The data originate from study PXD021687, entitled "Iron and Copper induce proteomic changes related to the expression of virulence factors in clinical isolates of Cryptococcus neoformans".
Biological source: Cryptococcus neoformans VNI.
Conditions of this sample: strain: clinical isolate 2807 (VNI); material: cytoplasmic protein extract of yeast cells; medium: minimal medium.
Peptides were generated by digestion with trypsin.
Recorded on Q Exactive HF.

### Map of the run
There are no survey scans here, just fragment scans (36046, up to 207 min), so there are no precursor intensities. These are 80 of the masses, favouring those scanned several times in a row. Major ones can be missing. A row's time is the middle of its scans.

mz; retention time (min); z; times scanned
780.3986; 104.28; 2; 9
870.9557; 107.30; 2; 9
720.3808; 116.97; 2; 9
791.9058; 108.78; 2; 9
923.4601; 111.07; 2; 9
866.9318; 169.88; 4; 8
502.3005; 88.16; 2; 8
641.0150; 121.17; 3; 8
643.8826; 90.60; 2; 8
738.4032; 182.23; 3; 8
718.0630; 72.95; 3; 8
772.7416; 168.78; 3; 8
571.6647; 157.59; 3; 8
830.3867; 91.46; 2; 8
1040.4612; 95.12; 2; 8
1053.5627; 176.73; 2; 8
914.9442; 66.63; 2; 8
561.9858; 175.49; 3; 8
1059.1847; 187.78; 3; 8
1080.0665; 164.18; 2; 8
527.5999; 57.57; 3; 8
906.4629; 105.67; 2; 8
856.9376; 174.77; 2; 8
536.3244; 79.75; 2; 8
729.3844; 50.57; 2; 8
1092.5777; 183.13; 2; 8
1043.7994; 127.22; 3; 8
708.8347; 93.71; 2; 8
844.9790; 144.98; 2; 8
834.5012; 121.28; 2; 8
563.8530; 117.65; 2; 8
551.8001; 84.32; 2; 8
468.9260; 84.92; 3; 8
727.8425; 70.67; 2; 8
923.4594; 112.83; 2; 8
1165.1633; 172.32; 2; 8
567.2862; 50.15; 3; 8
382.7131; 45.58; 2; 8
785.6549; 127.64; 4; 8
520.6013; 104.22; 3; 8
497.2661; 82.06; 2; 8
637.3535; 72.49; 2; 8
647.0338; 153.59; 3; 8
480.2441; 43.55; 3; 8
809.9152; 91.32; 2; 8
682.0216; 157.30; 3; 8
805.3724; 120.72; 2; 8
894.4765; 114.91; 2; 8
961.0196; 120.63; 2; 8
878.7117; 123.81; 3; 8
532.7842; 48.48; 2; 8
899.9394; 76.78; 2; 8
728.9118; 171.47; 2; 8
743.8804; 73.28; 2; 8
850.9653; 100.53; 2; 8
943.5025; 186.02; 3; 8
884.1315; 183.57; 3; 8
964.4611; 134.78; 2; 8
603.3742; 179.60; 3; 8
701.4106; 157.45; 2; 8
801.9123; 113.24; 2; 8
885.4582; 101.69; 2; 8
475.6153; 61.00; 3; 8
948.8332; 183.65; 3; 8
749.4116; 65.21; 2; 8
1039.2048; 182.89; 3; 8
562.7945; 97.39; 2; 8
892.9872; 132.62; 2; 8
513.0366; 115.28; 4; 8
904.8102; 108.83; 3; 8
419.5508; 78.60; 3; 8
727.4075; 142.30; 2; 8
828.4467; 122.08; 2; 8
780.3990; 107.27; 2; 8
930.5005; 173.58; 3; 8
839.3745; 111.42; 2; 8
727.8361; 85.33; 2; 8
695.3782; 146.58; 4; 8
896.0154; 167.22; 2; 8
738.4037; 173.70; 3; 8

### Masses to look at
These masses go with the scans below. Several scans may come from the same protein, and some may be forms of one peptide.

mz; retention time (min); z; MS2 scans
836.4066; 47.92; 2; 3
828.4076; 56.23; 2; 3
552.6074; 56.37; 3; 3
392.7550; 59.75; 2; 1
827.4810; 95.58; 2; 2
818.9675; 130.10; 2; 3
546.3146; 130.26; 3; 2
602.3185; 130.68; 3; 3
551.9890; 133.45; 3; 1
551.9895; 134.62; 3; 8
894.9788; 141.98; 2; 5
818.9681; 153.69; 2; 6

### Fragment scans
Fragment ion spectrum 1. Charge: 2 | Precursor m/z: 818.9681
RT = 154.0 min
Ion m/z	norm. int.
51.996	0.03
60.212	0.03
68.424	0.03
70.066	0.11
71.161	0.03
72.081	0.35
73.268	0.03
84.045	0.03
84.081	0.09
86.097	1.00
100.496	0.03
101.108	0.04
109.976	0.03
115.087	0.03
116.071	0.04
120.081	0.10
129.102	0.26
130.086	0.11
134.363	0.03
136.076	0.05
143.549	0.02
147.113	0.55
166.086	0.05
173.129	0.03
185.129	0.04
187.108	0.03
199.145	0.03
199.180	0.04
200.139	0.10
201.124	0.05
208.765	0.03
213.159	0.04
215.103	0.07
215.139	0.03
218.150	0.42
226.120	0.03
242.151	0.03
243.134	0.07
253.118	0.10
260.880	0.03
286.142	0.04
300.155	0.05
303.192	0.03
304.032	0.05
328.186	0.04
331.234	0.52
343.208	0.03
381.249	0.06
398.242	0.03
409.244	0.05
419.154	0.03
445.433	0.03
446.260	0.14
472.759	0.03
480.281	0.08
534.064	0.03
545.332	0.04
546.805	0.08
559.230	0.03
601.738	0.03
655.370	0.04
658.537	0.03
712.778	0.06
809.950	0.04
Fragment ions: y1 (147.113); y2 (218.150); y3 (331.234); y4 (446.260); y5 (545.332); b4 (409.244); b5 (480.281); b10^2 (546.805); y1-18 (129.102); y1-17 (130.086); y2-18 (200.139); y2-17 (201.124); a1 (84.045); a4 (381.249); int. LA (185.129); int. VD-28 (187.108); int. VV (199.145); int. VD (215.103); int. DLA (300.155); int. EVV (328.186); immonium V (72.081); immonium K-17 (84.081); immonium L/I (86.097); immonium K (101.108)
Top hit: (pyro)-QLALALRDEVVDLAK
ID confidence: high
From: 5-methyltetrahydropteroyltriglutamate--homocysteine S-methyltransferase (CNAG_01890, J9VXF1)

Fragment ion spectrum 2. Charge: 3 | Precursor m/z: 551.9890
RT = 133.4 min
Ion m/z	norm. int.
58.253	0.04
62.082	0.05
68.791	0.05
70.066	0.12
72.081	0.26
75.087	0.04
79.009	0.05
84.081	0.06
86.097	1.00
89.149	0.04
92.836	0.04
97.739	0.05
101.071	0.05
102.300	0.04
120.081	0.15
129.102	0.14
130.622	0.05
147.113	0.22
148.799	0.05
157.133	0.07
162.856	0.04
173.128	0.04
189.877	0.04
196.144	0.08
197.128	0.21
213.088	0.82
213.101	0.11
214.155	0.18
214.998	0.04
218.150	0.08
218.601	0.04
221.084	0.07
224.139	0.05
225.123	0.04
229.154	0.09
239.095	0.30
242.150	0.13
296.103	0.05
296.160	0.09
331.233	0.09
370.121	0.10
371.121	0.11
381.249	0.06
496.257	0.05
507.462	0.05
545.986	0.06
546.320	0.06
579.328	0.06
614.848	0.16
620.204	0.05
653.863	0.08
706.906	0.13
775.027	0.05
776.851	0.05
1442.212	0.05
Compared with scan 1, the neutral mass is about 17.02 Da heavier. The peaks in common include scan 1's y1, y2 and y3.
Fragment ions: y1 (147.113); y2 (218.150); y3 (331.233); y10^2 (579.328); y11^2 (614.848); y13^2 (706.906); b2 (242.150); y1-18 (129.102); b2-18 (224.139); b2-17 (225.123); b3-17 (296.160); a1 (101.071); a2 (214.155); parent-18^3 (545.986); immonium V (72.081); immonium K-17 (84.081); immonium L/I (86.097); parent-18^3 isotope (546.320)
Top hit: QLALALRDEVVDLAK
ID confidence: fairly high
From: 5-methyltetrahydropteroyltriglutamate--homocysteine S-methyltransferase (CNAG_01890, J9VXF1)

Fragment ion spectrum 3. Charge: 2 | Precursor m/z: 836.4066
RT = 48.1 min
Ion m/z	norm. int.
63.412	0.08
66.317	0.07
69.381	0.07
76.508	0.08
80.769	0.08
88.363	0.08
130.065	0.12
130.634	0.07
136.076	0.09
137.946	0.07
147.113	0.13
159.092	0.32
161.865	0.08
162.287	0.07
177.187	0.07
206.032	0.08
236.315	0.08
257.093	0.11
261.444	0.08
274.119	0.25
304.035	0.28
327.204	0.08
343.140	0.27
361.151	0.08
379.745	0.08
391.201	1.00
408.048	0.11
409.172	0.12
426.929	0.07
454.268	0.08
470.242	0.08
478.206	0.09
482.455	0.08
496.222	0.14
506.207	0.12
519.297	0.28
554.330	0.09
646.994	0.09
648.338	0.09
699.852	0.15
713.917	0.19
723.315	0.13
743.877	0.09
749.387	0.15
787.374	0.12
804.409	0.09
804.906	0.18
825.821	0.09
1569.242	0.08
Fragment ions: y1 (147.113); y3 (391.201); y4 (519.297); y5 (648.338); y6 (749.387); y12^2 (699.852); b2 (274.119); b3 (361.151); b6 (723.315); y3-64 (327.204); b3-18 (343.140); b4-18 (506.207); parent-64^2 (804.409); int. SSYA (409.172); immonium Y (136.076); immonium W (159.092); parent-64^2 isotope (804.906)
Top hit: WSSYAQSLTEKPM(ox)K
ID confidence: high
From: 5-methyltetrahydropteroyltriglutamate--homocysteine S-methyltransferase (CNAG_01890, J9VXF1)

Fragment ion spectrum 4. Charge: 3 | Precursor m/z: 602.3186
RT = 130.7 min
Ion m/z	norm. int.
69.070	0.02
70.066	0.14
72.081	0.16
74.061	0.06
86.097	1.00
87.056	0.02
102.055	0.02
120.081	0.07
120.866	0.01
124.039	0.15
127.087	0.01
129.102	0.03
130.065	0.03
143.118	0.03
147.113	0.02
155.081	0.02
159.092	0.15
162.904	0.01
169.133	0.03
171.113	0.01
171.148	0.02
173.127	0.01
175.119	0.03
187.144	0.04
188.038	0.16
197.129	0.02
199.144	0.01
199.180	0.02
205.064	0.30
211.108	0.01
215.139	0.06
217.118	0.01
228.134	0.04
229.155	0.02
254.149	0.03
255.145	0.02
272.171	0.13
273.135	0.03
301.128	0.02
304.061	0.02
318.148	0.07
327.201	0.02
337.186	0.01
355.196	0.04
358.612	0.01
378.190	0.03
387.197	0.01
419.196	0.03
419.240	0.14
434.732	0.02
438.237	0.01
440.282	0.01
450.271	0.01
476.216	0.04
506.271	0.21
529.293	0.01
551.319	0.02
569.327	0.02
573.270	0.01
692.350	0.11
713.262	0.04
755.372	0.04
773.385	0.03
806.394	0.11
Fragment ions: y1 (175.119); y2 (272.171); y3 (419.240); y4 (506.271); y5 (692.350); y6 (806.394); b2 (205.064); b3 (318.148); b4 (419.196); b5 (476.216); b6 (573.270); b8 (773.385); y2-17 (255.145); b3-64 (254.149); b4-64 (355.196); b8-18 (755.372); int. GP-28 (127.087); int. GP (155.081); int. PV-28 (169.133); int. LT-28 (187.144); int. PV (197.129); int. LT (215.139); int. LN (228.134); int. NW-28 (273.135); int. NW (301.128); immonium P (70.066); immonium V (72.081); immonium T (74.061); immonium L/I (86.097); immonium N (87.056); immonium F (120.081); immonium W (159.092)
Top hit: GM(ox)LTGPVTILNWSFPR
ID confidence: high
From: 5-methyltetrahydropteroyltriglutamate--homocysteine S-methyltransferase (CNAG_01890, J9VXF1)

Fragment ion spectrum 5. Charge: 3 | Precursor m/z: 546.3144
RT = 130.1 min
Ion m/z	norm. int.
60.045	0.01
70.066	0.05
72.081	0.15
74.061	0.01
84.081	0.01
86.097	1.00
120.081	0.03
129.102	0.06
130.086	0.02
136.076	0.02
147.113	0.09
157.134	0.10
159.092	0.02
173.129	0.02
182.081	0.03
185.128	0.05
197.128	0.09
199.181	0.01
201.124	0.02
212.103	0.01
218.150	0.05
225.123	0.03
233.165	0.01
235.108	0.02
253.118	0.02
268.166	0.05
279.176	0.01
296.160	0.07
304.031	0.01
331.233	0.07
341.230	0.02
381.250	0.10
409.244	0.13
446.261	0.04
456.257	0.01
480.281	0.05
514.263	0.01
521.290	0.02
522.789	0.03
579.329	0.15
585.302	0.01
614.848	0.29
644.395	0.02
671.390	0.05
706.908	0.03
The same neutral mass as scan 1, at another charge, but 24 min earlier. The peaks in common include scan 1's b4, b5, y1, y2, y3 and y4.
Fragment ions: y1 (147.113); y1^2 (74.061); y2 (218.150); y3 (331.233); y4 (446.261); y6 (644.395); y9^2 (522.789); y10^2 (579.329); y11^2 (614.848); y12^2 (671.390); y13^2 (706.908); b2 (225.123); b3 (296.160); b4 (409.244); b5 (480.281); y1-18 (129.102); y1-17 (130.086); y2-17 (201.124); a2 (197.128); a3 (268.166); a4 (381.250); int. LA-28 (157.134); int. LA (185.128); int. ALR (341.230); int. ALRD (456.257); int. LRDE (514.263); immonium V (72.081); immonium K-17 (84.081); immonium L/I (86.097)
Top hit: (pyro)-QLALALRDEVVDLAK
ID confidence: high
From: 5-methyltetrahydropteroyltriglutamate--homocysteine S-methyltransferase (CNAG_01890, J9VXF1)

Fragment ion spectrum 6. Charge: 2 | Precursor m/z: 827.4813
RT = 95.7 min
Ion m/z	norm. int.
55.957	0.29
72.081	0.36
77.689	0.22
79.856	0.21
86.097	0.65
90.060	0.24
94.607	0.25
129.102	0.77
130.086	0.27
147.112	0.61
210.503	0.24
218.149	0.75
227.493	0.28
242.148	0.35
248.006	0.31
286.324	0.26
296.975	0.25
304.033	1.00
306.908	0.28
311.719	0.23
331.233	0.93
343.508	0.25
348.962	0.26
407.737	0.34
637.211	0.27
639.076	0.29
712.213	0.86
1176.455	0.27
Same neutral mass as scan 2, at another charge, but 38 min earlier. Recurring here: scan 2's b2, y1, y2 and y3.
Fragment ions: y1 (147.112); y2 (218.149); y3 (331.233); b2 (242.148); y1-18 (129.102); y1-17 (130.086); immonium V (72.081); immonium L/I (86.097)
Top hit: QLALALRDEVVDLAK
ID confidence: fairly high
From: 5-methyltetrahydropteroyltriglutamate--homocysteine S-methyltransferase (CNAG_01890, J9VXF1)

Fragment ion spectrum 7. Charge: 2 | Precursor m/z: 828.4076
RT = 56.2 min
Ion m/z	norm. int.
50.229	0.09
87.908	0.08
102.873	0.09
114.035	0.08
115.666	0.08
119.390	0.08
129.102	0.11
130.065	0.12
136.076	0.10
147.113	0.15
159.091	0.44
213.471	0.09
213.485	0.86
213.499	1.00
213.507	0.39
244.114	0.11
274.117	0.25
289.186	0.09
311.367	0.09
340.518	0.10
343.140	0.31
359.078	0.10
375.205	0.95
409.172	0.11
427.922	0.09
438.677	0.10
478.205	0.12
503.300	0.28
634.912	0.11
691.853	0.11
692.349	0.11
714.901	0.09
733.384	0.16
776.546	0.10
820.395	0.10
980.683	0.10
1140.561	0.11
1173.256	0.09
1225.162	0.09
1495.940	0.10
Against scan 3, the neutral mass is about 16.00 Da lighter. Recurring here: scan 3's b2 and y1. Moved by the same mass, divided by the ion's charge: that scan's y3 to 375.205, y4 to 503.300, y6 to 733.384, y12^2 to 691.853.
Fragment ions: y1 (147.113); y3 (375.205); y4 (503.300); y6 (733.384); y12^2 (691.853); b2 (274.117); y1-18 (129.102); b3-18 (343.140); int. SSYA (409.172); immonium Y (136.076); immonium W (159.091); y12^2 isotope (692.349)
Top hit: WSSYAQSLTEKPMK
ID confidence: fairly high
From: 5-methyltetrahydropteroyltriglutamate--homocysteine S-methyltransferase (CNAG_01890, J9VXF1)

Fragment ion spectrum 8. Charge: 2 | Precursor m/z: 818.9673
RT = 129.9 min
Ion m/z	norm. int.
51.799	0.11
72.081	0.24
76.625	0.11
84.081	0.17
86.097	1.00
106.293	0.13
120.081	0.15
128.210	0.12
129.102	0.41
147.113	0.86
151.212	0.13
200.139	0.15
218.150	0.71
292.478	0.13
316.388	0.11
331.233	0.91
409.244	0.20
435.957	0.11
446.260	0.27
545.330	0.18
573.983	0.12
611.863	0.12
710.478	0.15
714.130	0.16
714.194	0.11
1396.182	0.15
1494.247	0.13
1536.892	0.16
The same neutral mass as scan 5, in a different charge state and at about the same time. Shared peaks include scan 5's b4, y1, y2, y3 and y4.
Fragment ions: y1 (147.113); y2 (218.150); y3 (331.233); y4 (446.260); y5 (545.330); b4 (409.244); y1-18 (129.102); y2-18 (200.139); immonium V (72.081); immonium K-17 (84.081); immonium L/I (86.097)
Top hit: (pyro)-QLALALRDEVVDLAK
ID confidence: fairly high
From: 5-methyltetrahydropteroyltriglutamate--homocysteine S-methyltransferase (CNAG_01890, J9VXF1)

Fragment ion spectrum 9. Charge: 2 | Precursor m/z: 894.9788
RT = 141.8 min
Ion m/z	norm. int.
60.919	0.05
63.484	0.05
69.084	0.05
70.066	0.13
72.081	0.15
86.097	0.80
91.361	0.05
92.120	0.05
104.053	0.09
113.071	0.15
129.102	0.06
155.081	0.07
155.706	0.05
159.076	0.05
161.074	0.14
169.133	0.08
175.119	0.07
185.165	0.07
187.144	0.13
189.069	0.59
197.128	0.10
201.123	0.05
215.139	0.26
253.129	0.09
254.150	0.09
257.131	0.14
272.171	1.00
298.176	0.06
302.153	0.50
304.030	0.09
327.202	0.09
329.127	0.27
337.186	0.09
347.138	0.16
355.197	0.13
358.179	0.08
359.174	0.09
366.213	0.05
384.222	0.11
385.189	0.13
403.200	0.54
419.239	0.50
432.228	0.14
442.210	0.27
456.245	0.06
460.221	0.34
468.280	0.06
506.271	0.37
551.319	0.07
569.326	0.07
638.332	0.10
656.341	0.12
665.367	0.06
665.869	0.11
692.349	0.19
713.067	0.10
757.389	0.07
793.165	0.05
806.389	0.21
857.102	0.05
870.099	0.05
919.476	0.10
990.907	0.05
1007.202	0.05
Relative to scan 4, the neutral mass is about 15.99 Da lighter. Recurring here: scan 4's y1, y2, y3, y4, y5 and y6. Shifted by that mass: scan 4's b2 to 189.069, b3 to 302.153, b4 to 403.200, b5 to 460.221, b8 to 757.389.
Fragment ions: y1 (175.119); y2 (272.171); y3 (419.239); y4 (506.271); y5 (692.349); y6 (806.389); y7 (919.476); y11^2 (665.367); b2 (189.069); b3 (302.153); b4 (403.200); b5 (460.221); b7 (656.341); b8 (757.389); b4-18 (385.189); b5-18 (442.210); b7-18 (638.332); a2 (161.074); a5 (432.228); int. GP (155.081); int. TG (159.076); int. PV-28 (169.133); int. LT-28 (187.144); int. PV (197.128); int. VT (201.123); int. LT (215.139); int. GPV (254.150); int. PVT (298.176); int. TGPV (355.197); immonium P (70.066); immonium V (72.081); immonium L/I (86.097); immonium M (104.053)
Top hit: GMLTGPVTILNWSFPR
ID confidence: high
From: 5-methyltetrahydropteroyltriglutamate--homocysteine S-methyltransferase (CNAG_01890, J9VXF1)

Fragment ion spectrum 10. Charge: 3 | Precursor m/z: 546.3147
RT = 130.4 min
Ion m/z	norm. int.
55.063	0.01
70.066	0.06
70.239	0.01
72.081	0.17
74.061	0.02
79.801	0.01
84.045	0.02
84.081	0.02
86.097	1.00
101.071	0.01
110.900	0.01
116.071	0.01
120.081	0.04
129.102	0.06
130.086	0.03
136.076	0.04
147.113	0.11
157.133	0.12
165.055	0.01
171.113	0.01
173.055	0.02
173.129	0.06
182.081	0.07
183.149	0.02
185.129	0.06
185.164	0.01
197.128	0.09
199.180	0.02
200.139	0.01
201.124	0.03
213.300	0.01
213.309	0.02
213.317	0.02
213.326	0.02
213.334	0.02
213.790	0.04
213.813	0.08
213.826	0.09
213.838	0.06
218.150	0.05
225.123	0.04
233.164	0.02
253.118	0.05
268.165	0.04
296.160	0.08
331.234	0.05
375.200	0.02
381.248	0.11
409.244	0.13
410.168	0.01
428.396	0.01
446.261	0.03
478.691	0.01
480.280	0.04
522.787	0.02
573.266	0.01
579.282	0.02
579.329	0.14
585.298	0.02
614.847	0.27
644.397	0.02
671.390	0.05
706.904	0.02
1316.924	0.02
The same neutral mass as scan 1, at another charge, but 24 min earlier. Shared peaks include that scan's b4, b5, y1, y2, y3 and y4.
Fragment ions: y1 (147.113); y1^2 (74.061); y2 (218.150); y3 (331.234); y4 (446.261); y6 (644.397); y9^2 (522.787); y10^2 (579.329); y11^2 (614.847); y12^2 (671.390); y13^2 (706.904); b2 (225.123); b3 (296.160); b4 (409.244); b5 (480.280); y1-18 (129.102); y1-17 (130.086); y2-18 (200.139); y2-17 (201.124); a1 (84.045); a2 (197.128); a3 (268.165); a4 (381.248); int. LA-28 (157.133); int. LA (185.129); immonium V (72.081); immonium K-17 (84.081); immonium L/I (86.097); immonium Q (101.071)
Top hit: (pyro)-QLALALRDEVVDLAK
ID confidence: high
From: 5-methyltetrahydropteroyltriglutamate--homocysteine S-methyltransferase (CNAG_01890, J9VXF1)

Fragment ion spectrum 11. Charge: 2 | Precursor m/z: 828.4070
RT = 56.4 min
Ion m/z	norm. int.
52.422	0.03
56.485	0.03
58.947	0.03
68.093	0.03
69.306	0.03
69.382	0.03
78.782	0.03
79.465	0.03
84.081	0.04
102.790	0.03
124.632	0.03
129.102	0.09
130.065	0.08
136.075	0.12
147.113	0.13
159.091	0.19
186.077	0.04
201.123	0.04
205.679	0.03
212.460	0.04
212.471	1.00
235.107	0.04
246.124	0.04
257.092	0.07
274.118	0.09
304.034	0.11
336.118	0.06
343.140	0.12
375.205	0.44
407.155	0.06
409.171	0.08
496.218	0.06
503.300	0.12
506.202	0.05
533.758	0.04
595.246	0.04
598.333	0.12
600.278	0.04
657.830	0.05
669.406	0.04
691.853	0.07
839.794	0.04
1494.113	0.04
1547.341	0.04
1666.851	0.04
Same precursor as scan 7 and at about the same time. Recurring here: scan 7's b2, y1, y3, y4 and y12^2.
Fragment ions: y1 (147.113); y3 (375.205); y4 (503.300); y12^2 (691.853); b2 (274.118); b5 (595.246); y1-18 (129.102); b3-18 (343.140); b4-18 (506.202); a2 (246.124); int. SSYA (409.171); immonium K-17 (84.081); immonium Y (136.075); immonium W (159.091)
Top hit: WSSYAQSLTEKPMK
ID confidence: fairly high
From: 5-methyltetrahydropteroyltriglutamate--homocysteine S-methyltransferase (CNAG_01890, J9VXF1)

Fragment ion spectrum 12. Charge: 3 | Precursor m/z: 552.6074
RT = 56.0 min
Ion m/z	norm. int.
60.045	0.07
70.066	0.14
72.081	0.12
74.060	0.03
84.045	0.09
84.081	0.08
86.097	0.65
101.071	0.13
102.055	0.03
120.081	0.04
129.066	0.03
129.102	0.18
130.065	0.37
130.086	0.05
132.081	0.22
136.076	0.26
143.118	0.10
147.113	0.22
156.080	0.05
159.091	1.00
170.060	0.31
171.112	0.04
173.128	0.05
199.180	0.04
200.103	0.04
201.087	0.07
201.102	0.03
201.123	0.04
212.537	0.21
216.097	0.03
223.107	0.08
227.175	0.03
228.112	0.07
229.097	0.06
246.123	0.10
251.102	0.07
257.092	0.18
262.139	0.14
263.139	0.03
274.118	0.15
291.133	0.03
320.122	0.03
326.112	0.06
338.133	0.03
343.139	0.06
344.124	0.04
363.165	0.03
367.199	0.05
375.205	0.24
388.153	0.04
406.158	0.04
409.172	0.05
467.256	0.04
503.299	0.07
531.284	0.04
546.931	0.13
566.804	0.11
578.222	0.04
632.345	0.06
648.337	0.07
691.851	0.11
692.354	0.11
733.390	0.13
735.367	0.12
The same neutral mass as scan 7, at another charge and at about the same time. The peaks in common include scan 7's b2, y1, y3, y4, y6 and y12^2.
Fragment ions: y1 (147.113); y1^2 (74.060); y3 (375.205); y4 (503.299); y5 (632.345); y6 (733.390); y6^2 (367.199); y8^2 (467.256); y9^2 (531.284); y10^2 (566.804); y11^2 (648.337); y12^2 (691.851); y13^2 (735.367); b2 (274.118); y1-18 (129.102); y1-17 (130.086); b3-18 (343.139); a2 (246.123); parent-17^3 (546.931); int. SL-28 (173.128); int. AQ (200.103); int. SL (201.123); int. QS (216.097); int. SY-28 (223.107); int. SY (251.102); int. SSY-18 (320.122); int. SSY (338.133); int. YAQ (363.165); int. SSYA (409.172); immonium S (60.045); immonium P (70.066); immonium E-18 (84.045); immonium K-17 (84.081); immonium L/I (86.097); immonium Q (101.071); immonium E (102.055); immonium Y (136.076); immonium W (159.091); y12^2 isotope (692.354)
Top hit: WSSYAQSLTEKPMK
ID confidence: high
From: 5-methyltetrahydropteroyltriglutamate--homocysteine S-methyltransferase (CNAG_01890, J9VXF1)

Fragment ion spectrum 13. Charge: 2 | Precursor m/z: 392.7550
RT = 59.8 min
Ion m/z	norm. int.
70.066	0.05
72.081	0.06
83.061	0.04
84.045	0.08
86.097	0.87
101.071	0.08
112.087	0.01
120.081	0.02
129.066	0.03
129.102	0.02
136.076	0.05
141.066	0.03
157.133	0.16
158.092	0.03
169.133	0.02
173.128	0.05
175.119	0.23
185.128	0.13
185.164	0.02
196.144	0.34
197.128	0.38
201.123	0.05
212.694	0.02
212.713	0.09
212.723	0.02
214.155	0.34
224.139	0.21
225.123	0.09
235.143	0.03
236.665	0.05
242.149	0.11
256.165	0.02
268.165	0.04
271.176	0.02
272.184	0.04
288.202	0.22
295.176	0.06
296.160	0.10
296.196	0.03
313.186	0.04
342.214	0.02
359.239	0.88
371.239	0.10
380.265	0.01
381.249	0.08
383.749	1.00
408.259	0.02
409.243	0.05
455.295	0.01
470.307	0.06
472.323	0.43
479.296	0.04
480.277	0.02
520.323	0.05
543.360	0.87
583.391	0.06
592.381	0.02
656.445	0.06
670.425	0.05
Fragment ions: y1 (175.119); y2 (288.202); y3 (359.239); y4 (472.323); y4^2 (236.665); y5 (543.360); y5^2 (272.184); y6 (656.445); b2 (242.149); b3 (313.186); y1-17 (158.092); y2-17 (271.176); y3-17 (342.214); y4-17 (455.295); b2-18 (224.139); b2-17 (225.123); b3-18 (295.176); b3-17 (296.160); b4-18 (408.259); b4-17 (409.243); b5-18 (479.296); b5-17 (480.277); b6-18 (592.381); a1 (101.071); a2 (214.155); parent-18^2 (383.749); int. LA-28 (157.133); int. LA (185.128); int. ALA (256.165); immonium Q-17 (84.045); immonium L/I (86.097); immonium R-17 (112.087)
Top hit: QLALALR
ID confidence: high
From: 5-methyltetrahydropteroyltriglutamate--homocysteine S-methyltransferase (CNAG_01890, J9VXF1)
Looks chimeric with: LSIVPVR [z=2] - b2 (201.123); y3 (371.239); y4 (470.307); y5 (583.391); y6 (670.425)

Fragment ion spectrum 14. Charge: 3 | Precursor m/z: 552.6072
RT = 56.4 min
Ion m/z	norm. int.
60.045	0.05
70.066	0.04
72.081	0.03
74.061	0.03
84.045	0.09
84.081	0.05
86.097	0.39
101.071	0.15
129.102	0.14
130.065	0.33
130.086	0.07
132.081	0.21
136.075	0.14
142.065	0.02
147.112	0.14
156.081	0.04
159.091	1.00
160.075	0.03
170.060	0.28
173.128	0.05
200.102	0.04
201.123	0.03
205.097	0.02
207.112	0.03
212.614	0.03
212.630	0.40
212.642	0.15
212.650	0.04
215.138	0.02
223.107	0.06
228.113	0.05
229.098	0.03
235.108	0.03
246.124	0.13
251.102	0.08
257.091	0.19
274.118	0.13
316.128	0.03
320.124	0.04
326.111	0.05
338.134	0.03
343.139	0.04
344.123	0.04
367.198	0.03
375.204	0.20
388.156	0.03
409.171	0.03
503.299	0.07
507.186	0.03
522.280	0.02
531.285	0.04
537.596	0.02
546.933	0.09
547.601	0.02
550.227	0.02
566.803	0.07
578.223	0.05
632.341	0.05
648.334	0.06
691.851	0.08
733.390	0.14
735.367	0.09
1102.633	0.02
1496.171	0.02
Same neutral mass as scan 11, in a different charge state and at about the same time. Recurring here: that scan's b2, y1, y3, y4 and y12^2.
Fragment ions: y1 (147.112); y1^2 (74.061); y3 (375.204); y4 (503.299); y5 (632.341); y6 (733.390); y6^2 (367.198); y9^2 (531.285); y10^2 (566.803); y11^2 (648.334); y12^2 (691.851); y13^2 (735.367); b2 (274.118); y1-18 (129.102); y1-17 (130.086); y9-18^2 (522.280); b3-18 (343.139); a2 (246.124); parent-17^3 (546.933); int. SL-28 (173.128); int. AQ (200.102); int. SL (201.123); int. YA-28 (207.112); int. LT (215.138); int. SY-28 (223.107); int. PM (229.098); int. YA (235.108); int. SY (251.102); int. SSY-18 (320.124); int. SSY (338.134); int. SSYA (409.171); immonium S (60.045); immonium P (70.066); immonium E-18 (84.045); immonium K-17 (84.081); immonium L/I (86.097); immonium Q (101.071); immonium Y (136.075); immonium W (159.091)
Top hit: WSSYAQSLTEKPMK
ID confidence: high
From: 5-methyltetrahydropteroyltriglutamate--homocysteine S-methyltransferase (CNAG_01890, J9VXF1)

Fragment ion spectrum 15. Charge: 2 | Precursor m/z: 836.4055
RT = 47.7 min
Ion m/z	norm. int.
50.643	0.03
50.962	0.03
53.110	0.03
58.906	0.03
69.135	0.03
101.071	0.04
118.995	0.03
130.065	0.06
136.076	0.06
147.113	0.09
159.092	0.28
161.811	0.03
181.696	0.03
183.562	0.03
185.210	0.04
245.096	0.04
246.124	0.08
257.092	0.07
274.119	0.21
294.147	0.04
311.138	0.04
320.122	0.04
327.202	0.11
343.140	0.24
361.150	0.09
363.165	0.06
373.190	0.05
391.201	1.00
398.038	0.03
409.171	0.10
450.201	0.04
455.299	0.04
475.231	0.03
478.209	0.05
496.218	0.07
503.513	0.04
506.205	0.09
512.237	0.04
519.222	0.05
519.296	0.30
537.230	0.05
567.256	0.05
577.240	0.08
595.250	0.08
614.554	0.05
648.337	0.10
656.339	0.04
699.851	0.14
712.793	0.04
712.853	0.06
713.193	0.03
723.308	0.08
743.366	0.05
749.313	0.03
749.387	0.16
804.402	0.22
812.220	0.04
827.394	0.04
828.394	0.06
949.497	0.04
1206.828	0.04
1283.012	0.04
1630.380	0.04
Same precursor as scan 3 and at about the same time. Recurring here: that scan's b3, b6, y1, y3, y4, y5, y6 and y12^2.
Fragment ions: y1 (147.113); y2 (294.147); y3 (391.201); y4 (519.296); y5 (648.337); y6 (749.387); y8 (949.497); y11^2 (656.339); y12^2 (699.851); y13^2 (743.366); b2 (274.119); b3 (361.150); b5 (595.250); b6 (723.308); y3-64 (327.202); y3-18 (373.190); y4-64 (455.299); b3-18 (343.140); b4-18 (506.205); b5-18 (577.240); a2 (246.124); a5 (567.256); parent-64^2 (804.402); parent-18^2 (827.394); int. PM(ox) (245.096); int. YAQ (363.165); int. SSYA (409.171); int. SYAQ (450.201); immonium Q (101.071); immonium Y (136.076); immonium W (159.092)
Top hit: WSSYAQSLTEKPM(ox)K
ID confidence: high
From: 5-methyltetrahydropteroyltriglutamate--homocysteine S-methyltransferase (CNAG_01890, J9VXF1)

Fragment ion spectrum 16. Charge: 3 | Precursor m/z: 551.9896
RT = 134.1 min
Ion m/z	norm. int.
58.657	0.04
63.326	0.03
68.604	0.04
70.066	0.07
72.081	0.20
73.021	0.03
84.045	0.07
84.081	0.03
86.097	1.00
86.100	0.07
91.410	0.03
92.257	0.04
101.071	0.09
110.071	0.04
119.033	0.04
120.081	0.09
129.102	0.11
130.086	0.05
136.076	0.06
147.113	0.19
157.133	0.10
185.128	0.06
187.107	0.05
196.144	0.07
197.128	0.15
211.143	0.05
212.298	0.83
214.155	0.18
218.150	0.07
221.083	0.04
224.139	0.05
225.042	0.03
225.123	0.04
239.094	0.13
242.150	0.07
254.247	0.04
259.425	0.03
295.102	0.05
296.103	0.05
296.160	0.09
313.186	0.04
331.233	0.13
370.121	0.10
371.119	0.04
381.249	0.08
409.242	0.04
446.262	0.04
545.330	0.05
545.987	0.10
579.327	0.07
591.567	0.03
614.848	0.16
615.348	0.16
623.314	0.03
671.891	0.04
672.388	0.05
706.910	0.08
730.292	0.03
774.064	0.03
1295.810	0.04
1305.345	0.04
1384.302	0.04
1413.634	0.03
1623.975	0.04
The same neutral mass as scan 6, at another charge, but 38 min later. Shared peaks include scan 6's b2, y1, y2 and y3.
Fragment ions: y1 (147.113); y2 (218.150); y3 (331.233); y4 (446.262); y5 (545.330); y10^2 (579.327); y11^2 (614.848); y13^2 (706.910); b2 (242.150); b3 (313.186); y1-18 (129.102); y1-17 (130.086); b2-18 (224.139); b2-17 (225.123); b3-17 (296.160); b4-17 (409.242); a1 (101.071); a2 (214.155); parent-18^3 (545.987); int. LA-28 (157.133); int. LA (185.128); immonium V (72.081); immonium E-18 (84.045); immonium K-17 (84.081); immonium L/I (86.097); y11^2 isotope (615.348)
Top hit: QLALALRDEVVDLAK
ID confidence: high
From: 5-methyltetrahydropteroyltriglutamate--homocysteine S-methyltransferase (CNAG_01890, J9VXF1)

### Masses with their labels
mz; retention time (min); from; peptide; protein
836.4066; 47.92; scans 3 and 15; WSSYAQSLTEKPM(ox)K; 5-methyltetrahydropteroyltriglutamate--homocysteine S-methyltransferase (J9VXF1)
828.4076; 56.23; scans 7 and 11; WSSYAQSLTEKPMK; 5-methyltetrahydropteroyltriglutamate--homocysteine S-methyltransferase (J9VXF1)
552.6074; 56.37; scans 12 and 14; WSSYAQSLTEKPMK; 5-methyltetrahydropteroyltriglutamate--homocysteine S-methyltransferase (J9VXF1)
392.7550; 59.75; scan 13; QLALALR; 5-methyltetrahydropteroyltriglutamate--homocysteine S-methyltransferase (J9VXF1)
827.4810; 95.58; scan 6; QLALALRDEVVDLAK; 5-methyltetrahydropteroyltriglutamate--homocysteine S-methyltransferase (J9VXF1)
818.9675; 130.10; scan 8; (pyro)-QLALALRDEVVDLAK; 5-methyltetrahydropteroyltriglutamate--homocysteine S-methyltransferase (J9VXF1)
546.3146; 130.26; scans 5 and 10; (pyro)-QLALALRDEVVDLAK; 5-methyltetrahydropteroyltriglutamate--homocysteine S-methyltransferase (J9VXF1)
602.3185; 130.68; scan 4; GM(ox)LTGPVTILNWSFPR; 5-methyltetrahydropteroyltriglutamate--homocysteine S-methyltransferase (J9VXF1)
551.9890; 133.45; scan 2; QLALALRDEVVDLAK; 5-methyltetrahydropteroyltriglutamate--homocysteine S-methyltransferase (J9VXF1)
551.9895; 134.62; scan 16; QLALALRDEVVDLAK; 5-methyltetrahydropteroyltriglutamate--homocysteine S-methyltransferase (J9VXF1)
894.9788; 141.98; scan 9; GMLTGPVTILNWSFPR; 5-methyltetrahydropteroyltriglutamate--homocysteine S-methyltransferase (J9VXF1)
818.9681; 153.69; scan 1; (pyro)-QLALALRDEVVDLAK; 5-methyltetrahydropteroyltriglutamate--homocysteine S-methyltransferase (J9VXF1)

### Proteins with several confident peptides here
- Scans 1, 2, 3, 4, 5, 6, 7, 8, 9, 10, 11, 12, 13, 14, 15 and 16: 4 peptides of 5-methyltetrahydropteroyltriglutamate--homocysteine S-methyltransferase (CNAG_01890, J9VXF1). These scans cover residues 544-573 and 584-598 of its 763 residues.